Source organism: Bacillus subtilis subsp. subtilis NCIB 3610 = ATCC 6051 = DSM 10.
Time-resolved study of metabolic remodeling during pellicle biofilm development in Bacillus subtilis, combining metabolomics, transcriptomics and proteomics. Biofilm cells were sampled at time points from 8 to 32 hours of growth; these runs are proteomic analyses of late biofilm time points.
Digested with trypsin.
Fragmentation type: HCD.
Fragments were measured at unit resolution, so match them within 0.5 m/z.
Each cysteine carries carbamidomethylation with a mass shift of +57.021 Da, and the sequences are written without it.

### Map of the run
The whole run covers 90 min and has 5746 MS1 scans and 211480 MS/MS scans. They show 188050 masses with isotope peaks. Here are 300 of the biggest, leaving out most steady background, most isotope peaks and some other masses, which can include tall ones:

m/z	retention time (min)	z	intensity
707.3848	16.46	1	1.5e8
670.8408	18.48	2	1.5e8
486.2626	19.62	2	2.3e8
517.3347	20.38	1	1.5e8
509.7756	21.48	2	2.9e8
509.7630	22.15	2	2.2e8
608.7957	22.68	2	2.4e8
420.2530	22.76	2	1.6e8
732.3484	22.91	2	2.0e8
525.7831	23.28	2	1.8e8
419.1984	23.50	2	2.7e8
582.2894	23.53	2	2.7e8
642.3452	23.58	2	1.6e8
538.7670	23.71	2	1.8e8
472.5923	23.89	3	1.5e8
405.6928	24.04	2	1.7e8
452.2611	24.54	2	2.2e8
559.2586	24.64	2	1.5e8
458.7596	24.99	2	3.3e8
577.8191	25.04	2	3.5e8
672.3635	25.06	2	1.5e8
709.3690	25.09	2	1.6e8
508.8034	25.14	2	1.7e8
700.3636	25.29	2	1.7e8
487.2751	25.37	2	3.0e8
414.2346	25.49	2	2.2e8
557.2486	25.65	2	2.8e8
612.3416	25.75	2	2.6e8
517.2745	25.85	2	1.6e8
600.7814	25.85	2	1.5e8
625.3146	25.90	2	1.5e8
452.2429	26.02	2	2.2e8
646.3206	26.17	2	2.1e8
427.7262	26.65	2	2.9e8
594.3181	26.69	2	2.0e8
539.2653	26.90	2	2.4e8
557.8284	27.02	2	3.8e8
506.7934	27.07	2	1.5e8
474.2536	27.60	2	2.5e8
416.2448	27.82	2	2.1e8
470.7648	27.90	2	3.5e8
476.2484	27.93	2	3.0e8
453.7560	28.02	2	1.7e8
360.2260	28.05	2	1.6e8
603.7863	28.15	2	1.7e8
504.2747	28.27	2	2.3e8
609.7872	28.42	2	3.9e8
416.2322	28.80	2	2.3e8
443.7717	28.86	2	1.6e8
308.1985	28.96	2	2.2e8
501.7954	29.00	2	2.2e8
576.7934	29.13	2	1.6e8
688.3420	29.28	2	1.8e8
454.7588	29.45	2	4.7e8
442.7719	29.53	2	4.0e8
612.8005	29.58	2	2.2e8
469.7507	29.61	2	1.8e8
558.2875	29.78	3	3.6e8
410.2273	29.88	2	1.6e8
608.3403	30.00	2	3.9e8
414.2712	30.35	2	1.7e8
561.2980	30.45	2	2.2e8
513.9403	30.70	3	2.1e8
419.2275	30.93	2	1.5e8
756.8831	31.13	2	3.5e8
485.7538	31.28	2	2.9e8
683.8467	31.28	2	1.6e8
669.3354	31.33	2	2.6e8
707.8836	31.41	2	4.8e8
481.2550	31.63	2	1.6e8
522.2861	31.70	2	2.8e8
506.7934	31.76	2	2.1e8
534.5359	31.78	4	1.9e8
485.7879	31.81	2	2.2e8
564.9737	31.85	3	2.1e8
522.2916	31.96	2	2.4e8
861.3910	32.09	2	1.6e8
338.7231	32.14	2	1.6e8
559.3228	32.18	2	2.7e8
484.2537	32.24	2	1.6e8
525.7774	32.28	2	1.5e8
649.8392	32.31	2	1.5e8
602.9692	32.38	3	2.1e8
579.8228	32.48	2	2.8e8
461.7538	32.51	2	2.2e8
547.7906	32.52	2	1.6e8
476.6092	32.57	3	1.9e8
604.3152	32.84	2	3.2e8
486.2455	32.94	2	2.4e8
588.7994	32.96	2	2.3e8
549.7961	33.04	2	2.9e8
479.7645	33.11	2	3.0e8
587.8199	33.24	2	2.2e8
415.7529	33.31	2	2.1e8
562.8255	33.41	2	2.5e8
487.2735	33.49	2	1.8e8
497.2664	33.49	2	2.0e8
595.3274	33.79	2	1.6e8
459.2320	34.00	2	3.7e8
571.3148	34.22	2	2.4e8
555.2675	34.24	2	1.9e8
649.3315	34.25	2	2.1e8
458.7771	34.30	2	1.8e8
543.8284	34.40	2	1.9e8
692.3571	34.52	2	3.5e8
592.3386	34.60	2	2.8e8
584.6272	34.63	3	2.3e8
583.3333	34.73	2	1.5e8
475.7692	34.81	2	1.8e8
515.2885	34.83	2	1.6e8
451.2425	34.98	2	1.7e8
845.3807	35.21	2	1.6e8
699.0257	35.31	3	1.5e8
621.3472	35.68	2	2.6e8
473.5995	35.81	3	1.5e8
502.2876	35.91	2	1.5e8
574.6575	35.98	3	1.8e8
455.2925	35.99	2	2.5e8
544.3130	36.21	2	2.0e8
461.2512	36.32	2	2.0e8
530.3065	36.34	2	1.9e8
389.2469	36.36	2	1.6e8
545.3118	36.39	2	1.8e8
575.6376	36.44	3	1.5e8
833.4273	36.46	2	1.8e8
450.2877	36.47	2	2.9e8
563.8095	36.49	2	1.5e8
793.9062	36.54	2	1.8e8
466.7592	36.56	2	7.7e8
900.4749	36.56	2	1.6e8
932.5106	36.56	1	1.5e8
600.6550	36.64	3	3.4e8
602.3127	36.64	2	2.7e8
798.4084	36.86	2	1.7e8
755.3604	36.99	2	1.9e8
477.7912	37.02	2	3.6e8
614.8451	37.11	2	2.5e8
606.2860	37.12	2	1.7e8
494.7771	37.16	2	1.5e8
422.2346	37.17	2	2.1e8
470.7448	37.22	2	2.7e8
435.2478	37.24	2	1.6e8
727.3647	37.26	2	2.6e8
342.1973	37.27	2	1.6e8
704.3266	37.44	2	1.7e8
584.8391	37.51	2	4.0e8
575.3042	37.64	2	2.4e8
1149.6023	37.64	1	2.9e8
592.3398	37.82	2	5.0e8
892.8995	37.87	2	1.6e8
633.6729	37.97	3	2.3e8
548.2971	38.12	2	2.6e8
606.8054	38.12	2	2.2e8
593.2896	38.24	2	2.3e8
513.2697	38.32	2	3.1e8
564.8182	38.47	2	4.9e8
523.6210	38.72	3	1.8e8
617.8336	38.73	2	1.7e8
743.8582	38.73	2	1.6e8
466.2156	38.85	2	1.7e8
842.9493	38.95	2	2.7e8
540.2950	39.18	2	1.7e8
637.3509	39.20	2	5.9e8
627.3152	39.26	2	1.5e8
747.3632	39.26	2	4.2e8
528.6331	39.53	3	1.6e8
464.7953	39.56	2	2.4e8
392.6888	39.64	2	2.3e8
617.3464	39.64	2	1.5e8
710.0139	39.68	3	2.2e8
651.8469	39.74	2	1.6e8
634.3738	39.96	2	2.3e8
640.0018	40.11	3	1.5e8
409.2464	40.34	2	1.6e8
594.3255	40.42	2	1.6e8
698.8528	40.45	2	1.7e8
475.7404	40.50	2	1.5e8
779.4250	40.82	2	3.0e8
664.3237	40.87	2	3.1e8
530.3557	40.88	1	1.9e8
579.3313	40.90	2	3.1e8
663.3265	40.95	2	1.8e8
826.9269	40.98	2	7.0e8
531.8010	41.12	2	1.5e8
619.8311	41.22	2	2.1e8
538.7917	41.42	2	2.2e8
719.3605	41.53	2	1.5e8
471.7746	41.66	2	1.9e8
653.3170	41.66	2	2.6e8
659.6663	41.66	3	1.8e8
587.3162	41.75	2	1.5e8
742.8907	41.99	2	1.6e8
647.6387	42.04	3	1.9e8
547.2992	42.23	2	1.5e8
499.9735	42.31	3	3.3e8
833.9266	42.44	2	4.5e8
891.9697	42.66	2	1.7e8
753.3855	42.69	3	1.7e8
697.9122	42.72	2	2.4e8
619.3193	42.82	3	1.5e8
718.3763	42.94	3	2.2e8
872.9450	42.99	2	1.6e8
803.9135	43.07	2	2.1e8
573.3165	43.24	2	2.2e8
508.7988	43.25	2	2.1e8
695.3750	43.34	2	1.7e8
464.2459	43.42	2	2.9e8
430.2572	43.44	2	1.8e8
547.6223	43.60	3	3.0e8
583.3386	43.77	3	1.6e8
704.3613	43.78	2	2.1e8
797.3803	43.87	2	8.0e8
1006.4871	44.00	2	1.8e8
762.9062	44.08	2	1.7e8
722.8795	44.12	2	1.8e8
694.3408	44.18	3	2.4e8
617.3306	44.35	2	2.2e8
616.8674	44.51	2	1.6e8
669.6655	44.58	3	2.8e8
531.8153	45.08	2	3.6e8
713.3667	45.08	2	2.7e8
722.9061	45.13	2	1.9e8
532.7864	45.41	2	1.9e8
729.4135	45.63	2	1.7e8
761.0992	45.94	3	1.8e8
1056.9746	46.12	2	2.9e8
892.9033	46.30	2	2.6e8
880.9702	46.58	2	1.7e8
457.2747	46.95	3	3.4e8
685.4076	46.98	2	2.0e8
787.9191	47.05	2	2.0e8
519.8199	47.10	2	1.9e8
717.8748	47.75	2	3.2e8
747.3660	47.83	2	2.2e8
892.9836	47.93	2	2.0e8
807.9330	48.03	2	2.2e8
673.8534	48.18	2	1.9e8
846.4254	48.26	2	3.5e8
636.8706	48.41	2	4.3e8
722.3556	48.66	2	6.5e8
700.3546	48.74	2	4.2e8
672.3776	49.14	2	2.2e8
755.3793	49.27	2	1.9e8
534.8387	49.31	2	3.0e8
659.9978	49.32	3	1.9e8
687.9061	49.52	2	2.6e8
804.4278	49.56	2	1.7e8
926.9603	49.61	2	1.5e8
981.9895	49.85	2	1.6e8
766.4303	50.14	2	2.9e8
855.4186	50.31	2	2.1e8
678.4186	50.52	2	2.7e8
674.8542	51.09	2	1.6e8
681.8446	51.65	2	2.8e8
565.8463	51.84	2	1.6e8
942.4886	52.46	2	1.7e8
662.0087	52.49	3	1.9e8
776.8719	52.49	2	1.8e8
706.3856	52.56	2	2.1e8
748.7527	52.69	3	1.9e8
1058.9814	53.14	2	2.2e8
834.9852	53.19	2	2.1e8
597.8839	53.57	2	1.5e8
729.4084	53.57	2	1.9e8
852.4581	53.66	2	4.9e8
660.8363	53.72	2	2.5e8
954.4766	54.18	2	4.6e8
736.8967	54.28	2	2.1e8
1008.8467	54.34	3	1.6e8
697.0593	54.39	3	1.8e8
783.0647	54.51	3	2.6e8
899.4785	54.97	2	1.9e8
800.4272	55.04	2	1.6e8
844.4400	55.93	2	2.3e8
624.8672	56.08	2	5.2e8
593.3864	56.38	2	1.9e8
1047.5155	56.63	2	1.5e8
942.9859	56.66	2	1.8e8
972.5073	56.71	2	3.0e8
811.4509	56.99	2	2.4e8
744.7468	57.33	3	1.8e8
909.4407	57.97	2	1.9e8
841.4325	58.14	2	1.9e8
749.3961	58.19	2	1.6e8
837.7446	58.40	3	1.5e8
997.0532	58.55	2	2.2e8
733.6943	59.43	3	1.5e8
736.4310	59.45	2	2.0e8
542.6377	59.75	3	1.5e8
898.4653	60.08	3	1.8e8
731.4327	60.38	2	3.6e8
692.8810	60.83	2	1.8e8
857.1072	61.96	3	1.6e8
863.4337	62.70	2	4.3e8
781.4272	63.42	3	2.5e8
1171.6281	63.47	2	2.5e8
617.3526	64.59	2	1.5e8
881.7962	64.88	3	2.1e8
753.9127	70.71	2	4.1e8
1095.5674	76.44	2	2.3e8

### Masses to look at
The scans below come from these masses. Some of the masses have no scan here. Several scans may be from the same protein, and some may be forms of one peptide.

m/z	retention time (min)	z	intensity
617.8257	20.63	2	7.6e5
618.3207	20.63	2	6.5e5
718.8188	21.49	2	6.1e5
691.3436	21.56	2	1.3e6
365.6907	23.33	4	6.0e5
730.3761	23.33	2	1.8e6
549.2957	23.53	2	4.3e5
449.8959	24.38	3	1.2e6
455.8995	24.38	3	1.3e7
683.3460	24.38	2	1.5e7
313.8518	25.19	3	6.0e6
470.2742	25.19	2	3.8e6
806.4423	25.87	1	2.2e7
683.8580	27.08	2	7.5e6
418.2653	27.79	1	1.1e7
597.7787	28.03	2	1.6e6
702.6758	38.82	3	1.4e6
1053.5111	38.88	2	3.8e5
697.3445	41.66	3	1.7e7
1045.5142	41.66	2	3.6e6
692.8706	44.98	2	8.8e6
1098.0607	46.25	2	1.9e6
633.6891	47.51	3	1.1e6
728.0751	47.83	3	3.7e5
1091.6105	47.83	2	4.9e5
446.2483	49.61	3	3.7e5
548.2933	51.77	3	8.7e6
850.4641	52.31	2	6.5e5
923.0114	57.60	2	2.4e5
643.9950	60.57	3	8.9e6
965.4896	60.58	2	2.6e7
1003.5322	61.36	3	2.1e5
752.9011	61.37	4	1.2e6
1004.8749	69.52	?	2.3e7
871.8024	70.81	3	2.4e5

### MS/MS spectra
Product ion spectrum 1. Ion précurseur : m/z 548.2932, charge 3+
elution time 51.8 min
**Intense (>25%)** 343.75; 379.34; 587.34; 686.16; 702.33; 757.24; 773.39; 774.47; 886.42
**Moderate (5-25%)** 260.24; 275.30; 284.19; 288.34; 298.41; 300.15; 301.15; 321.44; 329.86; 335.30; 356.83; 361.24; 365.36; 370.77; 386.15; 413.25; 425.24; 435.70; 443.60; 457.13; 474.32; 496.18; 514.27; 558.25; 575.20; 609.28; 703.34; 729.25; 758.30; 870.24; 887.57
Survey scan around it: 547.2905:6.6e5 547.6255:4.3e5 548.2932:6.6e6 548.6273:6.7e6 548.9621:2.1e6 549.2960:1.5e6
Suggested sequence: YHPCQALADLLTIK
Confidence: 0.99
Fragment assignments: 773.39 y7, 757.24 b6, 702.33 y6, 379.34 b6(2+), 686.16 b5, 774.47 y7 iso1, 343.75 b5(2+), 886.42 y8, 587.34 y5, 361.24 y3, 301.15 b2, 758.30 b6 iso1, 474.32 y4, 870.24 b7, 703.34 y6 iso1, 435.70 b7(2+), 887.57 y8 iso1, 260.24 y2, 443.60 y8(2+), 558.25 b4, 729.25 a6

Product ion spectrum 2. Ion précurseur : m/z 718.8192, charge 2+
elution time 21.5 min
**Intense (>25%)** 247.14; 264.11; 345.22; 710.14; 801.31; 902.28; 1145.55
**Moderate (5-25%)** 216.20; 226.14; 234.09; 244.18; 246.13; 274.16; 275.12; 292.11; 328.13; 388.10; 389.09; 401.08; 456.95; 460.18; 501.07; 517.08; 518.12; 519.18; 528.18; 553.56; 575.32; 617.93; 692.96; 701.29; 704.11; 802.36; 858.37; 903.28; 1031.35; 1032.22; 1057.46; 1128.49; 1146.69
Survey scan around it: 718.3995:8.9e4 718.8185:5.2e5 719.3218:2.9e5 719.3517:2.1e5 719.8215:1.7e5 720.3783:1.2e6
Suggested sequence: QYNETPEDDAVR
Confidence: 0.99
Fragment assignments: 801.31 y7, 710.14 precursor-H2O(2+), 1145.55 y10, 345.22 y3, 264.11 a2, 902.28 y8, 389.09 b3-NH3, 460.18 y4, 802.36 y7 iso1, 274.16 y2, 575.32 y5, 518.12 b4-NH3, 292.11 b2, 401.08 y7(2+), 1031.35 y9, 1146.69 y10 iso1, 517.08 b4-H2O, 903.28 y8 iso1, 388.10 b3-H2O, 328.13 y3-NH3, 1128.49 y10-NH3, 1032.22 y9 iso1

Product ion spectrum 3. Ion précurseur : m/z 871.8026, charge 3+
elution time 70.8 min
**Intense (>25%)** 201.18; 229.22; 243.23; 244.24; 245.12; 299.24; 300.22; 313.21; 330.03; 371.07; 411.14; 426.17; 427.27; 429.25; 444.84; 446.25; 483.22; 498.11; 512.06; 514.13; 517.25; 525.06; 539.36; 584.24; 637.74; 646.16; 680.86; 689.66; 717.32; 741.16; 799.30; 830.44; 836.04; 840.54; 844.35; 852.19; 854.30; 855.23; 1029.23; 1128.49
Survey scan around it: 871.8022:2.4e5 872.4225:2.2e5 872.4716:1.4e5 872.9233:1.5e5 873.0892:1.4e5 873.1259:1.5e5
Suggested sequence: DLLTLKDLSEEDINALLAEAGELK
Confidence: 0.90
Fragment assignments: 830.44 y8, 717.32 y7, 517.25 y5, 646.16 y6, 836.04 b15(2+), 229.22 b2, 1128.49 y11 or b10, 201.18 a2, 799.30 b7, 446.25 y4

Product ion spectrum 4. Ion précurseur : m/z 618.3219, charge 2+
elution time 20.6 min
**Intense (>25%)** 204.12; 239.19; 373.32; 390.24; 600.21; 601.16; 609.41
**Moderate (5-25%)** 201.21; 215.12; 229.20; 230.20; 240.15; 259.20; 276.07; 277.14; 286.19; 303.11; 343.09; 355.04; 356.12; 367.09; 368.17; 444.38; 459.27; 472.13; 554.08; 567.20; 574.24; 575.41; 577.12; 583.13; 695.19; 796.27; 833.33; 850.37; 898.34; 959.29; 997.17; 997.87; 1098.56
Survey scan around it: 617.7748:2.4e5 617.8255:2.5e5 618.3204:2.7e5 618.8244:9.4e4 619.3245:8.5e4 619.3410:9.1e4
Suggested sequence: HTVTQ(deam)TSLYGK
Confidence: 0.50
Other candidates: HTVTQTSLYGK as its M+1 isotope [0.10]
Fragment assignments (first sequence): 609.41 precursor-H2O(2+), 390.24 y7-H2O(2+), 239.19 b2, 204.12 y2, 1098.56 y10, 367.09 y3, 898.34 y8, 567.20 y5

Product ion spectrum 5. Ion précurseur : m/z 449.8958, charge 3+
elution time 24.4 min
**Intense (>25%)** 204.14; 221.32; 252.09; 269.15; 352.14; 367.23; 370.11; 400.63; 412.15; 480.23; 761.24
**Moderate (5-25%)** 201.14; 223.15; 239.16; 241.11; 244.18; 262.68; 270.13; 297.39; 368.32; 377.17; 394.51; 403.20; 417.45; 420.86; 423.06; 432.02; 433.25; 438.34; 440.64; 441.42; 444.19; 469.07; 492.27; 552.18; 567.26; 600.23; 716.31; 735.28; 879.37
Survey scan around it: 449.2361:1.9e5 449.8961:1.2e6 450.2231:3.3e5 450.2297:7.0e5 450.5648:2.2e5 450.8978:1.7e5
Suggested sequence: MHTVTQT(-h2o)SLYGK
Confidence: 0.45
Other candidates: MHTVT(-h2o)QTSLYGK [0.35]; MHT(-h2o)VTQTSLYGK [0.05]
Fragment assignments (first sequence): 367.23 y3, 269.15 b2, 204.14 y2, 370.11 b3, 352.14 b3-H2O, 480.23 y4, 567.26 y5, 241.11 a2, 444.19 precursor-H2O(3+), 368.32 y3 iso1, 469.07 b4, 440.64 y8(2+), 879.37 y8, 552.18 b5-H2O

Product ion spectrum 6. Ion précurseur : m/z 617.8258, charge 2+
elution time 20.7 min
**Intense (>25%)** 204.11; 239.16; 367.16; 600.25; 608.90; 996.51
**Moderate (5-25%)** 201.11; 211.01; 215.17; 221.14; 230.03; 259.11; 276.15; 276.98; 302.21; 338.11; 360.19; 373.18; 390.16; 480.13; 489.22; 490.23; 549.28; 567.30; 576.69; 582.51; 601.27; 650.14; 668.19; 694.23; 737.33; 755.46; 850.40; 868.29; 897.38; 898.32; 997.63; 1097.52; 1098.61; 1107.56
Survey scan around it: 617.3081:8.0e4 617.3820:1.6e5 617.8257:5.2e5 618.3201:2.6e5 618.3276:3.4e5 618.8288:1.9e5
Suggested sequence: HTVTQTSLYGK
Confidence: 0.99
Fragment assignments: 608.90 precursor-H2O(2+), 239.16 b2, 204.11 y2, 367.16 y3, 996.51 y9, 1097.52 y10, 668.19 y6 or b6, 850.40 b8-H2O, 567.30 y5 or b5, 897.38 y8, 737.33 b7-H2O, 868.29 b8, 480.13 y4, 898.32 y8 iso1, 1098.61 y10 iso1, 211.01 a2, 997.63 y9 iso1, 338.11 b3, 755.46 b7, 221.14 b2-H2O

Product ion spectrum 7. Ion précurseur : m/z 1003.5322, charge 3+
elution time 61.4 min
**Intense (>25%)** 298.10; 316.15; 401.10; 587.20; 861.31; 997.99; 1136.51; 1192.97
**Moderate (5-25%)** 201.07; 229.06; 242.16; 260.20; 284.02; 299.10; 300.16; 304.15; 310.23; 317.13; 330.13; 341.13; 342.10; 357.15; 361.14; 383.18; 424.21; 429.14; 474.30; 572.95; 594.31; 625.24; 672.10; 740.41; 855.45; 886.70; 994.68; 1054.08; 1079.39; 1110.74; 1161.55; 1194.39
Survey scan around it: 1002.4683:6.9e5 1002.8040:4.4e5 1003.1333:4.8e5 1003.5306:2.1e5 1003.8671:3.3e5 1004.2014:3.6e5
Relative to scan 1, this peptide measures about 1365.72 Da heavier. The peaks in common include that scan's y2, y3 and y4.
Suggested sequence: EADIPVINGLTDKYHPCQALADLLTIK
Confidence: 0.99
Fragment assignments: 316.15 b3, 298.10 b3-H2O, 1136.51 y20(2+), 1192.97 y21(2+), 201.07 b2, 1079.39 y19(2+), 361.14 y3, 429.14 b4, 474.30 y4, 260.20 y2, 242.16 y2-H2O, 672.10 y12(2+), 625.24 b6, 740.41 y13(2+)

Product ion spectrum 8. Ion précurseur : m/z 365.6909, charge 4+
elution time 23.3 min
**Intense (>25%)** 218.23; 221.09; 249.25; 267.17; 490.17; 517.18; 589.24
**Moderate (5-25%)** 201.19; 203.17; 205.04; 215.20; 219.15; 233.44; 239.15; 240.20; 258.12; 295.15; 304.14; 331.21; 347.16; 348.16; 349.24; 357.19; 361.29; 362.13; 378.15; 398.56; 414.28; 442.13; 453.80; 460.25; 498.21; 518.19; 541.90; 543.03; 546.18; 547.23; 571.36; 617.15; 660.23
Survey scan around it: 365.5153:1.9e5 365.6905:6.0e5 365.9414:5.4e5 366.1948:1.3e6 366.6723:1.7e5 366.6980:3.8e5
Suggested sequence: TFEHEKVEELAK
Confidence: 0.99
Fragment assignments: 589.24 y5, 249.25 b2, 218.23 y2, 221.09 a2, 541.90 y9(2+), 460.25 y4, 258.12 b4(2+) or b6(3+), 331.21 y3, 378.15 b3

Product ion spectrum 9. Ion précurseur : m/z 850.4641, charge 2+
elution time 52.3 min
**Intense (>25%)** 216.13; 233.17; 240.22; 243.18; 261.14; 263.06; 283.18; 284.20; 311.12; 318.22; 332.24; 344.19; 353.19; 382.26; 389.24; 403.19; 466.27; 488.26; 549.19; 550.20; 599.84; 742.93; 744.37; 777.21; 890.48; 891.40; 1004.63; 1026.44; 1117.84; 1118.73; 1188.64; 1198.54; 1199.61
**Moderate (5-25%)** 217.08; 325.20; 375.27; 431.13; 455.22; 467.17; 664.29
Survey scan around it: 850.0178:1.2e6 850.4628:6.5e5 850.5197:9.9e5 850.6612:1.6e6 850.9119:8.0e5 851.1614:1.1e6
Suggested sequence: LAVFAPYQVNAALVSH
Confidence: 0.85
Fragment assignments: 1198.54 y11, 1199.61 y11 iso1, 890.48 b8, 243.18 y2, 744.37 b7-H2O, 599.84 y11(2+), 325.20 y3-NH3, 455.22 y4, 431.13 b4

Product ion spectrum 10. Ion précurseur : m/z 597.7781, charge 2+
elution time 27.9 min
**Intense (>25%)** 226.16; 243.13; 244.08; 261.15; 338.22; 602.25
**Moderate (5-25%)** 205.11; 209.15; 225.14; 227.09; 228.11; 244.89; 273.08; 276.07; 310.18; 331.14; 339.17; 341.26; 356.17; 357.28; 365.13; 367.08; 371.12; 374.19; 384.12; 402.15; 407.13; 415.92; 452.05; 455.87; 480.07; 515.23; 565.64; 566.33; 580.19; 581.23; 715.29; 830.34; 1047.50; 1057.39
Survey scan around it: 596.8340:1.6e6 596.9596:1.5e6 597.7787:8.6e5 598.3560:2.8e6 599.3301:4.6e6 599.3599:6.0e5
Suggested sequence: M(ox)GCDISIASPK
Confidence: 0.99
Fragment assignments: 244.08 y2, 226.16 y2-H2O, 602.25 y6, 830.34 y8, 331.14 y3, 480.07 b4, 365.13 b3, 715.29 y7, 402.15 y4, 205.11 b2, 515.23 y5, 384.12 y4-H2O, 415.92 y8(2+), 452.05 a4, 1047.50 y10

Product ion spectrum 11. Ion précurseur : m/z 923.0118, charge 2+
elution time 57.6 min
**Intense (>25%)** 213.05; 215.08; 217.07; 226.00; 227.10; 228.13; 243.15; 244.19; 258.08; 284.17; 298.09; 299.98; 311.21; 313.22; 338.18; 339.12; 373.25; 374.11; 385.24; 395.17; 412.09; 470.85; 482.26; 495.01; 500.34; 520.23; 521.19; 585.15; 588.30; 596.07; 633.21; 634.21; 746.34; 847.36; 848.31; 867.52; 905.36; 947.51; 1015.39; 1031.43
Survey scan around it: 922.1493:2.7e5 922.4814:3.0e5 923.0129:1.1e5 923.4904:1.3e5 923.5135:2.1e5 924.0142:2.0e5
Suggested sequence: ELLGSVGDQVTILPTFR
Confidence: 0.45
Other candidates: ELIGSVGDQVTILPTFR [0.45]
Fragment assignments (first sequence): 520.23 y4, 633.21 y5, 215.08 a2, 243.15 b2, 746.34 y6, 395.17 b4-H2O, 500.34 b5, 847.36 y7, 339.12 b3-NH3, 482.26 b5-H2O, 338.18 b3-H2O

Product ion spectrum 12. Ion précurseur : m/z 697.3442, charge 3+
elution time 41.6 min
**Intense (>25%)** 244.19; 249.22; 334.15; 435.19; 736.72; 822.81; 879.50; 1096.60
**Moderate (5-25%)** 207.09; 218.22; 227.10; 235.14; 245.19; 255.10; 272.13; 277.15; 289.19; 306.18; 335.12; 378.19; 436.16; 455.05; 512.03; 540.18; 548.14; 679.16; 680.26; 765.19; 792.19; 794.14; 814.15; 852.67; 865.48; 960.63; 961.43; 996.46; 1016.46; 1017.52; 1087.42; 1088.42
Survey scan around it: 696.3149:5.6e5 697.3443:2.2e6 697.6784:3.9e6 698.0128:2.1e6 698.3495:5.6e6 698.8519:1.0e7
Suggested sequence: VAYIGDGNNVAHSLMIGCAK
Confidence: 0.99
Fragment assignments: 822.81 y16(2+), 879.50 y8, 334.15 b3, 736.72 y14(2+), 435.19 y4, 1087.42 y10, 1088.42 y10 iso1, 548.14 y5, 1016.46 y9, 679.16 y6, 218.22 y2, 1017.52 y9 iso1, 378.19 y3, 996.46 y19(2+), 306.18 a3, 792.19 y7, 794.14 y15(2+), 436.16 y4 iso1, 960.63 y18(2+)

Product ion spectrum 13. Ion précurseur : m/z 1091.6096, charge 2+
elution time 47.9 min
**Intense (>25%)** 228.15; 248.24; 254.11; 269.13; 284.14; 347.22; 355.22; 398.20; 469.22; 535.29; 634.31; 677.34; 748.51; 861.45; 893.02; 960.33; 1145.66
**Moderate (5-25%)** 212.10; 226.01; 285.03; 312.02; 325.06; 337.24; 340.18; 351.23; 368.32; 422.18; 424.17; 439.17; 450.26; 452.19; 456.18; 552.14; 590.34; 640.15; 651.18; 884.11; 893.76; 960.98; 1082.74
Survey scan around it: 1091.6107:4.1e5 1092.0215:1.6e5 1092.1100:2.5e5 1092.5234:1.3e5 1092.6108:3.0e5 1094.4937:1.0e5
Suggested sequence: AVINPGVTIGDNAVIASGSVVTK
Confidence: 0.99
Fragment assignments: 748.51 y8, 893.02 y19(2+), 861.45 y9, 677.34 y7, 248.24 y2, 284.14 b3, 1145.66 y12, 347.22 y3, 634.31 b7-NH3, 535.29 b6-NH3, 398.20 b4, 590.34 y6, 1082.74 precursor-H2O(2+), 884.11 y19-H2O(2+)

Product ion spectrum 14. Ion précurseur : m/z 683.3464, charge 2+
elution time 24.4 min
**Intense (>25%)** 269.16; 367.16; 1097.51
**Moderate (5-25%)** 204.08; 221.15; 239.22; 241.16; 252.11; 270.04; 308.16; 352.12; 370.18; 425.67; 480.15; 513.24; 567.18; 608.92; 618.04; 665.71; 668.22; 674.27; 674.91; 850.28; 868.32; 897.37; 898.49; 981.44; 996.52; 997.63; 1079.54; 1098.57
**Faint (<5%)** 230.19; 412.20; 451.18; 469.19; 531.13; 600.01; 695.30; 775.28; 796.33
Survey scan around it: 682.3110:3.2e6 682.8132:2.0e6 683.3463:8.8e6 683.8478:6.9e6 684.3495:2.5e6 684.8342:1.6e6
Compared with scan 6, this peptide measures about 131.04 Da heavier. Recurring here: scan 6's y2, y3, y4, y8, y9 and y10. Shifted by that mass: that scan's b2 to 370.18 (b3 here), b3 to 469.19 (b4 here).
Suggested sequence: MHTVTQTSLYGK
Confidence: 0.99
Fragment assignments: 269.16 b2, 1097.51 y10, 367.16 y3, 204.08 y2, 370.18 b3, 608.92 y11-H2O(2+), 897.37 y8, 1098.57 y10 iso1, 241.16 a2, 618.04 y11(2+), 996.52 y9, 674.27 precursor-H2O(2+), 352.12 b3-H2O, 567.18 y5, 668.22 y6, 480.15 y4, 1079.54 y10-H2O, 868.32 b8-H2O, 898.49 y8 iso1, 997.63 y9 iso1, 981.44 b9-H2O, 451.18 b4-H2O, 796.33 y7, 469.19 b4

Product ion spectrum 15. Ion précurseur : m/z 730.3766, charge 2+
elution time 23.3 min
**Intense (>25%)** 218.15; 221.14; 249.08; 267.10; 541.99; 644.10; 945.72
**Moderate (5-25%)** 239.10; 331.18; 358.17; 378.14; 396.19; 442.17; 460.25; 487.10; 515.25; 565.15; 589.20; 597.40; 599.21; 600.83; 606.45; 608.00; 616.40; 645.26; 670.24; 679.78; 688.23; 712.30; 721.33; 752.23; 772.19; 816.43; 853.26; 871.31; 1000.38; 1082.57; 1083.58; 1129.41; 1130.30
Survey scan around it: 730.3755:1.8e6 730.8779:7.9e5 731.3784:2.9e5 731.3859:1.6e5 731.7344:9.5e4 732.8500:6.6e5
Same neutral mass as scan 8, at another charge and at about the same time. Shared peaks include scan 8's b2, b3, y2, y3, y4, y5 and y9(2+).
Suggested sequence: TFEHEKVEELAK
Confidence: 0.99
Fragment assignments: 221.14 a2, 541.99 y9(2+), 218.15 y2, 249.08 b2, 644.10 b5, 945.72 y8, 606.45 y10(2+), 816.43 y7, 331.18 y3, 515.25 b4, 1129.41 b9, 597.40 y10-H2O(2+), 1082.57 y9, 688.23 y6, 589.20 y5, 487.10 a4, 460.25 y4, 1000.38 b8, 378.14 b3, 772.19 b6, 1083.58 y9 iso1, 442.17 y4-H2O, 679.78 y11(2+), 871.31 b7, 645.26 b5 iso1, 1130.30 b9 iso1, 721.33 precursor-H2O(2+)

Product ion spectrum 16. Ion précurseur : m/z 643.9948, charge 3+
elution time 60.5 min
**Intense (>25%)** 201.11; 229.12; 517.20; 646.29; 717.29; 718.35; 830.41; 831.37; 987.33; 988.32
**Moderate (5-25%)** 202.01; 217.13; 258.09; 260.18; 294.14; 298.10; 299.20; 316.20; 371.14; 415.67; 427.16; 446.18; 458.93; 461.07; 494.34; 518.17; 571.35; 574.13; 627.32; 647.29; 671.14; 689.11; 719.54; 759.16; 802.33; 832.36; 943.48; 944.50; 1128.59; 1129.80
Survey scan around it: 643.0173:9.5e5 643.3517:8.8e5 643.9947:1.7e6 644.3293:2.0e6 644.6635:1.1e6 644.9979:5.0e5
Against scan 3, the neutral mass is about 683.42 Da lighter. The peaks in common include that scan's b2, y4, y5, y6, y7 and y8. Shifted by that mass, divided by the ion's charge: that scan's b15(2+) to 494.34 (b9(2+) here).
Suggested sequence: DLSEEDINALLAEAGELK
Confidence: 0.99
Fragment assignments: 201.11 a2, 717.29 y7, 830.41 y8, 718.35 y7 iso1, 646.29 y6, 517.20 y5, 229.12 b2, 987.33 b9, 446.18 y4, 260.18 y2, 943.48 y9, 689.11 b6, 647.29 y6 iso1, 802.33 b7, 518.17 y5 iso1, 574.13 b5, 371.14 y3-H2O, 415.67 y8(2+), 494.34 b9(2+), 1128.59 y11, 298.10 b3-H2O, 427.16 b4-H2O, 316.20 b3, 671.14 b6-H2O

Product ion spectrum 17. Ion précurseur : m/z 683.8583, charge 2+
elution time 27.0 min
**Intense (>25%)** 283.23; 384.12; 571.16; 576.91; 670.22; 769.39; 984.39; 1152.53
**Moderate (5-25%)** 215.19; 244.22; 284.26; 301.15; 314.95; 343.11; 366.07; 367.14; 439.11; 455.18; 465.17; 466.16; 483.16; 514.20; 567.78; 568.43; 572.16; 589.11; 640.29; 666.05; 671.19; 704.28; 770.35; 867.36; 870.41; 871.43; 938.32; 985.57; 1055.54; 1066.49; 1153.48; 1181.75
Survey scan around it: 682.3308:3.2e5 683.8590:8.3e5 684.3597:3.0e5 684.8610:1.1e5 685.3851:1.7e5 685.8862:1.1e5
Suggested sequence: DVPANTVVGGNPAR
Confidence: 0.99
Fragment assignments: 670.22 y7, 571.16 y6, 769.39 y8, 984.39 y10, 576.91 y12(2+), 1152.53 y12, 870.41 y9, 671.19 y7 iso1, 366.07 b4-NH3, 1055.54 y11, 514.20 y5, 343.11 y3, 567.78 y12-H2O(2+), 572.16 y6 iso1, 1153.48 y12 iso1, 985.57 y10 iso1, 770.35 y8 iso1, 871.43 y9 iso1, 439.11 y4-H2O

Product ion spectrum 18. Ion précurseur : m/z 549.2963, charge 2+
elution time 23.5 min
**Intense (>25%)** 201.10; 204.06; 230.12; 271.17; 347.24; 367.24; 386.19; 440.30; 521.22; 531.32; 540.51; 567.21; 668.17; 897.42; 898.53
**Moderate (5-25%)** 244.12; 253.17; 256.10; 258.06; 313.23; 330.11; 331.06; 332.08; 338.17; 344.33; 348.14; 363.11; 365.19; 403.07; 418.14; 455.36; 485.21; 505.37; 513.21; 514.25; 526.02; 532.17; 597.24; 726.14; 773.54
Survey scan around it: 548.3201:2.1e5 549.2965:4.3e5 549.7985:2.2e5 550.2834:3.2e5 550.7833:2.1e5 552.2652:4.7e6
Relative to scan 6, the neutral mass is about 137.06 Da lighter. Recurring here: scan 6's y2, y3 and y8. Moved by the same mass: that scan's b3 to 201.10 (b2 here).
Suggested sequence: TVTQTSLYGK
Confidence: 0.98
Fragment assignments: 897.42 y8, 201.10 b2, 668.17 y6, 531.32 b5, 367.24 y3, 898.53 y8 iso1, 540.51 precursor-H2O(2+), 567.21 y5, 204.06 y2, 532.17 b5 iso1, 514.25 b5-NH3, 513.21 b5-H2O

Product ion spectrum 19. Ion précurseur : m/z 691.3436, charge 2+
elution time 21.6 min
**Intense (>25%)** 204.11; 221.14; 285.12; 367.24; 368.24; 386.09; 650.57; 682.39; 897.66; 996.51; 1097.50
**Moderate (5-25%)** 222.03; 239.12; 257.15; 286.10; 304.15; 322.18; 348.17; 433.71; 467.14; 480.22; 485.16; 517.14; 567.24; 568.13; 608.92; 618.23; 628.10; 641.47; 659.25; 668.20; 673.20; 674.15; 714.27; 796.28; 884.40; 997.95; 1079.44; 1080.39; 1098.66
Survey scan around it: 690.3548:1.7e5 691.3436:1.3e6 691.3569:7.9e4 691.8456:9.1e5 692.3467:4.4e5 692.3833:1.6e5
Relative to scan 14, the neutral mass is about 15.99 Da heavier. The peaks in common include that scan's y3, y4, y5, y6, y7, y8, y9 and y10. Moved by the same mass: that scan's b2 to 285.12, b3 to 386.09, b4 to 485.16.
Suggested sequence: M(ox)HTVTQTSLYGK
Confidence: 0.99
Fragment assignments: 285.12 b2, 204.11 y2, 367.24 y3, 1097.50 y10, 897.66 y8, 682.39 precursor-H2O(2+), 386.09 b3, 996.51 y9, 608.92 y11-H2O(2+), 1098.66 y10 iso1, 467.14 b4-H2O, 668.20 y6, 567.24 y5, 884.40 b8-H2O, 480.22 y4, 257.15 a2, 618.23 b11(2+) or y11(2+), 485.16 b4, 796.28 y7, 714.27 b6

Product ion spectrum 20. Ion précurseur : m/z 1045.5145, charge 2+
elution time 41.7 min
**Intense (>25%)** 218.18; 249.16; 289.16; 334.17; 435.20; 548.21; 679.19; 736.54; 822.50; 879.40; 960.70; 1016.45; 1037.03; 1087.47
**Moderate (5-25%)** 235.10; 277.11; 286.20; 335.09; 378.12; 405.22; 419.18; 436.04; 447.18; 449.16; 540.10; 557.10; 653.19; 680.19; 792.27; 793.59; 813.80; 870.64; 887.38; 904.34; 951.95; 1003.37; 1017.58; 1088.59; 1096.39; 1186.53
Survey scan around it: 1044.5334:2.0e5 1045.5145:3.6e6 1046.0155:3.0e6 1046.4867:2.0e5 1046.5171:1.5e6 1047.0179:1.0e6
Same neutral mass as scan 12, in a different charge state and at about the same time. The peaks in common include scan 12's y6, y7, y8, y9, y10, y14(2+), y16(2+) and y18(2+).
Suggested sequence: VAYIGDGNNVAHSLMIGCAK
Confidence: 0.99
Fragment assignments: 334.17 b3, 435.20 y4, 879.40 y8, 1087.47 y10, 1016.45 y9, 548.21 y5, 822.50 y16(2+), 736.54 y14(2+), 960.70 y18(2+), 679.19 y6, 218.18 y2, 378.12 y3, 792.27 y7, 1088.59 y10 iso1, 419.18 a4, 1017.58 y9 iso1, 436.04 y4 iso1, 1186.53 y11, 887.38 b9-NH3, 447.18 b4, 680.19 y6 iso1, 904.34 b9, 1003.37 b10

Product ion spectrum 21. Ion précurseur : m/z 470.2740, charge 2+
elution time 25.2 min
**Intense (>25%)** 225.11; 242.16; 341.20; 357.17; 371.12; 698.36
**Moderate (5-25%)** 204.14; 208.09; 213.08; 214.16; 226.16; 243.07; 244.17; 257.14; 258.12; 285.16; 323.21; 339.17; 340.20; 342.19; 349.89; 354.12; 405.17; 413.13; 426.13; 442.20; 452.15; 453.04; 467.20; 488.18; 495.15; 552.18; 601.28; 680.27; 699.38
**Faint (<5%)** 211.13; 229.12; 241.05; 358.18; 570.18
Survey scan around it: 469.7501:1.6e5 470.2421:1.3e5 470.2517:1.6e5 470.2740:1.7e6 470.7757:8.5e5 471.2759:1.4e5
Suggested sequence: IQPIFHGK
Confidence: 0.99
Fragment assignments: 698.36 y6, 242.16 b2, 225.11 b2-NH3, 341.20 y3, 699.38 y6 iso1, 488.18 y4, 349.89 y6(2+), 339.17 b3, 601.28 y5, 452.15 b4, 214.16 a2, 204.14 y2, 323.21 y3-H2O

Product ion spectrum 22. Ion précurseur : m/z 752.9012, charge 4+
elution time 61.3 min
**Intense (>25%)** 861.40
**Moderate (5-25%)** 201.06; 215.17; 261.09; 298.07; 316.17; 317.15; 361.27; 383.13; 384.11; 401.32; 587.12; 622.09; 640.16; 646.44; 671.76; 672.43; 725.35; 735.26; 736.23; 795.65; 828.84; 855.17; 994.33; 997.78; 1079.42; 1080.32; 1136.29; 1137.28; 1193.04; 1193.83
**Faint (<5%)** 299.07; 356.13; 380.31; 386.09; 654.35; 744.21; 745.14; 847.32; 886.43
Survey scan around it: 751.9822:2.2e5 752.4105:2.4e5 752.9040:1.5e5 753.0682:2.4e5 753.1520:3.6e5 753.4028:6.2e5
Same neutral mass as scan 7, in a different charge state and at about the same time. Shared peaks include that scan's b2, b3, y3 and y20(2+).
Suggested sequence: EADIPVINGLTDKYHPCQALADLLTIK
Confidence: 0.90
Fragment assignments: 298.07 b3-H2O, 201.06 b2, 316.17 b3, 587.12 y5, 1136.29 y20(2+), 795.65 y21(3+), 361.27 y3

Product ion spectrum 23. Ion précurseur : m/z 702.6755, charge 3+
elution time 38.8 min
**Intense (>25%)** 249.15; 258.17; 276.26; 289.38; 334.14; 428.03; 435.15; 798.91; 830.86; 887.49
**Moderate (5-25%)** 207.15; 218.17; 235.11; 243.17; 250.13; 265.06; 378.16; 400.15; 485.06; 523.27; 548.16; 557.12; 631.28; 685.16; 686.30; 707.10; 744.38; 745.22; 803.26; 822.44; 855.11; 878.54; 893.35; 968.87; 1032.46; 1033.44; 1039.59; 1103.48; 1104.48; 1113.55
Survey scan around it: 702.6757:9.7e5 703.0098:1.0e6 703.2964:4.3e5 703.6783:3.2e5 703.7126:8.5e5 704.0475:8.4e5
Against scan 20, this peptide measures about 15.99 Da heavier. Shared peaks include that scan's b3, y2, y3, y4 and y5. Moved by the same mass, divided by the ion's charge: that scan's y9 to 1032.46, y10 to 1103.48, y14(2+) to 744.38, y16(2+) to 830.86, y18(2+) to 968.87.
Suggested sequence: VAYIGDGNNVAHSLM(ox)IGCAK
Confidence: 0.99
Fragment assignments: 830.86 y16(2+), 334.14 b3, 435.15 y4, 968.87 y18(2+), 1103.48 y10, 548.16 y5, 218.17 y2, 1032.46 y9, 744.38 y14(2+), 378.16 y3

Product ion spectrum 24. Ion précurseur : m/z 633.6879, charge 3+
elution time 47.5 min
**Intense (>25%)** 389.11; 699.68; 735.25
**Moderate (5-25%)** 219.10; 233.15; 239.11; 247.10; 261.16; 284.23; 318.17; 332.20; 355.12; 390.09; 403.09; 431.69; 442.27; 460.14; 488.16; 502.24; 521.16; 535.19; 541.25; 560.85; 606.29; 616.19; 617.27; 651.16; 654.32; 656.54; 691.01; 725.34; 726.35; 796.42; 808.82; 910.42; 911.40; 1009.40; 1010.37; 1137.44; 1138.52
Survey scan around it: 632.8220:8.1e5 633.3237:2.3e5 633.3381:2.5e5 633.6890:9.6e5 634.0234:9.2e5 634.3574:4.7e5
Against scan 9, this peptide measures about 199.13 Da heavier. Shifted by that mass, divided by the ion's charge: that scan's y2 to 442.27 (y4 here), y4 to 654.32 (y6 here), y11(2+) to 699.68 (y13(2+) here).
Suggested sequence: LAVFAPYQVNAALVSHAK
Confidence: 0.99
Fragment assignments: 699.68 y13(2+), 735.25 y14(2+), 442.27 y4, 910.42 y9, 284.23 b3, 725.34 y7, 1009.40 y10, 541.25 y5, 808.82 y15(2+), 355.12 y3, 796.42 y8, 654.32 y6, 403.09 a4, 502.24 b5, 1137.44 y11, 651.16 y12(2+)

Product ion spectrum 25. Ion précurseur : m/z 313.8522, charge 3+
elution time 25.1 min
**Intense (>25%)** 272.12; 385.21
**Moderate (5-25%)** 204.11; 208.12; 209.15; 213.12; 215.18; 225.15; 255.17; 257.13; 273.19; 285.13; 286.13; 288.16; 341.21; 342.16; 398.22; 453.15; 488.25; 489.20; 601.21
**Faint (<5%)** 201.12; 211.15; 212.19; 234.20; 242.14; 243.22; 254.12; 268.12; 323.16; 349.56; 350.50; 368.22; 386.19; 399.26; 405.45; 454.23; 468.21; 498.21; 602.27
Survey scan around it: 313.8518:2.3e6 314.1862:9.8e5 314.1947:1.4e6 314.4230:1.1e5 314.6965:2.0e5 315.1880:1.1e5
Same neutral mass as scan 21, in a different charge state and at about the same time. The peaks in common include scan 21's b2, y2, y3, y4 and y5.
Suggested sequence: IQPIFHGK
Confidence: 0.90
Fragment assignments: 341.21 y3, 204.11 y2, 488.25 y4, 225.15 b2-NH3, 601.21 y5, 242.14 b2

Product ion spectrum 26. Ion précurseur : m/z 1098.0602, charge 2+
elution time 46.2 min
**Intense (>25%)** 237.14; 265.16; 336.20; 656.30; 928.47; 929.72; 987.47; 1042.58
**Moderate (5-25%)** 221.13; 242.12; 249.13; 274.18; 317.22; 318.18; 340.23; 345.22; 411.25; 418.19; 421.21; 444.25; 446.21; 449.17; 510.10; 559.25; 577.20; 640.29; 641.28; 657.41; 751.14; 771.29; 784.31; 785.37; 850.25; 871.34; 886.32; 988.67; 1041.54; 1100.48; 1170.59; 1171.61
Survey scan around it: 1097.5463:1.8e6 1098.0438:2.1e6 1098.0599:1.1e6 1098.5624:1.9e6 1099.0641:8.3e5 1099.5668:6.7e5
Suggested sequence: TYALQSGSSVTLTDDPIEAVK
Confidence: 0.99
Fragment assignments: 336.20 b3, 656.30 y6, 265.16 b2, 237.14 a2, 987.47 y9, 771.29 y7, 1100.48 y10, 449.17 b4, 446.21 y4, 317.22 y3, 657.41 y6 iso1, 886.32 y8, 421.21 a4, 988.67 y9 iso1, 577.20 b5, 559.25 y5 or b5-H2O

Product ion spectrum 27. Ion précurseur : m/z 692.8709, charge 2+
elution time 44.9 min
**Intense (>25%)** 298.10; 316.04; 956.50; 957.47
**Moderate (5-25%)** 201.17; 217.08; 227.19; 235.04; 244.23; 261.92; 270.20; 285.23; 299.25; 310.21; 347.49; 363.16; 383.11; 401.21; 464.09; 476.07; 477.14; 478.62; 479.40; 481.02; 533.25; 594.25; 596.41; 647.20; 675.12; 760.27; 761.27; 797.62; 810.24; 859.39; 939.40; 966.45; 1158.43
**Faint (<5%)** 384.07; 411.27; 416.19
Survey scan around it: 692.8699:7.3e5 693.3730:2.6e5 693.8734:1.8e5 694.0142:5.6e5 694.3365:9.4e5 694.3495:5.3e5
Suggested sequence: EADIPVINGLTDK
Confidence: 0.99
Fragment assignments: 956.50 y9, 316.04 b3, 298.10 b3-H2O, 957.47 y9 iso1, 760.27 y7, 201.17 b2, 647.20 y6, 401.21 a4, 478.62 y9(2+), 533.25 y5, 859.39 y8, 939.40 y9-NH3, 363.16 y3, 244.23 y2-H2O, 761.27 y7 iso1, 411.27 b4-H2O

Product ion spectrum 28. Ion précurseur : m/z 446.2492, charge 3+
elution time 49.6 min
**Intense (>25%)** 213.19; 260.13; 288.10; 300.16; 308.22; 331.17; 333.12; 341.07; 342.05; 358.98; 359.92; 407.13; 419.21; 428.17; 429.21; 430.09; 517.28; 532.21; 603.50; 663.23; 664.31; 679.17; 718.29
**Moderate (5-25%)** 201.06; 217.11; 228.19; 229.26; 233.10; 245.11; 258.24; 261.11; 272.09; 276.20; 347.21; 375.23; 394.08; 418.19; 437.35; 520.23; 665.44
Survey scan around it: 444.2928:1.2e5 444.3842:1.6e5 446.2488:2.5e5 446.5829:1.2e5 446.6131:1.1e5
Suggested sequence: VLSGYVDAIMIR
Confidence: 0.99
Fragment assignments: 419.21 y3, 359.92 y6(2+), 718.29 y6, 603.50 y5, 532.21 y4, 213.19 b2, 288.10 y2, 300.16 b3, 520.23 b5, 272.09 a3

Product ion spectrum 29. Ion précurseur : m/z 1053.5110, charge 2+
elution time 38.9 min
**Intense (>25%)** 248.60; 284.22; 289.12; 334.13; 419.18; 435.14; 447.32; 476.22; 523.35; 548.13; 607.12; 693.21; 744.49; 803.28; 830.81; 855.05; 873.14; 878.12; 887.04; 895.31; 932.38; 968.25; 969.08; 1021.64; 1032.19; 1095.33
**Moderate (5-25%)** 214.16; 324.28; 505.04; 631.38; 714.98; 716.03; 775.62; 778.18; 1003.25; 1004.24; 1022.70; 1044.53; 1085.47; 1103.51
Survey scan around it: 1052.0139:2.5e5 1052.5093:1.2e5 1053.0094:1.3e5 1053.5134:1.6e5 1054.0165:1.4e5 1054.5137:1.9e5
Same neutral mass as scan 23, at another charge and at about the same time. Recurring here: scan 23's b3, y4, y5, y9, y10, y14(2+) and y16(2+).
Suggested sequence: VAYIGDGNNVAHSLM(ox)IGCAK
Confidence: 0.99
Fragment assignments: 334.13 b3, 435.14 y4, 887.04 y17(2+), 447.32 b4, 548.13 y5, 744.49 y14(2+), 476.22 a5, 968.25 y18(2+), 895.31 y8, 830.81 y16(2+), 1032.19 y9, 419.18 a4, 1004.24 y19(2+), 1003.25 b10, 716.03 y13(2+), 1085.47 y10-H2O, 1044.53 precursor-H2O(2+), 1103.51 y10

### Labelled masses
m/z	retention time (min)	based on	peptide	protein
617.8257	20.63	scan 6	HTVTQTSLYGK	argF
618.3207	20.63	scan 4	HTVTQ(deam)TSLYGK (uncertain)	argF, if the peptide is right
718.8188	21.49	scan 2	QYNETPEDDAVR	maa
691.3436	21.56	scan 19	M(ox)HTVTQTSLYGK	argF
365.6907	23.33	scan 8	TFEHEKVEELAK	argF
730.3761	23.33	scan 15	TFEHEKVEELAK	argF
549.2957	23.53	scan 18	TVTQTSLYGK	argF
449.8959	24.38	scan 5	MHTVTQT(-h2o)SLYGK (site uncertain)	argF
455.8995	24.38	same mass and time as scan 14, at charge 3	MHTVTQTSLYGK	argF
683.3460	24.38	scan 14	MHTVTQTSLYGK	argF
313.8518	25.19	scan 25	IQPIFHGK	argF
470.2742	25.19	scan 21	IQPIFHGK	argF
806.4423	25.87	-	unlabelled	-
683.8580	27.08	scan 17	DVPANTVVGGNPAR	maa
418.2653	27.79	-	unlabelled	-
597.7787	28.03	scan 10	M(ox)GCDISIASPK	argF
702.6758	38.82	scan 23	VAYIGDGNNVAHSLM(ox)IGCAK	argF
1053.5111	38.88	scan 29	VAYIGDGNNVAHSLM(ox)IGCAK	argF
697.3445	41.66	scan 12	VAYIGDGNNVAHSLMIGCAK	argF
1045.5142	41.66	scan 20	VAYIGDGNNVAHSLMIGCAK	argF
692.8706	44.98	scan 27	EADIPVINGLTDK	argF
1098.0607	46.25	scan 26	TYALQSGSSVTLTDDPIEAVK	argF
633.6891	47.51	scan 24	LAVFAPYQVNAALVSHAK	argF
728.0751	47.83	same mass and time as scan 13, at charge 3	AVINPGVTIGDNAVIASGSVVTK	maa
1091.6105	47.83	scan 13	AVINPGVTIGDNAVIASGSVVTK	maa
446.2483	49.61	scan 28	VLSGYVDAIMIR	argF
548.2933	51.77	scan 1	YHPCQALADLLTIK	argF
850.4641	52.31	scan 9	LAVFAPYQVNAALVSH	argF
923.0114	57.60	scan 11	ELLGSVGDQVTILPTFR (I or L uncertain)	maa
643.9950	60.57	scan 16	DLSEEDINALLAEAGELK	argF
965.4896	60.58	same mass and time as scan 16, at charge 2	DLSEEDINALLAEAGELK	argF
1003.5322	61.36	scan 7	EADIPVINGLTDKYHPCQALADLLTIK	argF
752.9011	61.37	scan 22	EADIPVINGLTDKYHPCQALADLLTIK	argF
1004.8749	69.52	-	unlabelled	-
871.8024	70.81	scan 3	DLLTLKDLSEEDINALLAEAGELK	argF

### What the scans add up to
- Scans 1, 3, 5, 6, 7, 8, 9, 10, 12, 14, 15, 16, 18, 19, 20, 21, 22, 23, 24, 25, 26, 27, 28 and 29: 16 peptides of Ornithine carbamoyltransferase (argF, P18186). These scans cover residues 1-36, 40-47, 97-147, 158-188, 202-222 and 245-262 of its 319 residues. Scan 4 may belong here too.
- Scans 2, 11, 13 and 17: 4 peptides of Probable maltose O-acetyltransferase (maa, P37515). These scans cover residues 35-46, 52-68 and 143-179 of its 184 residues.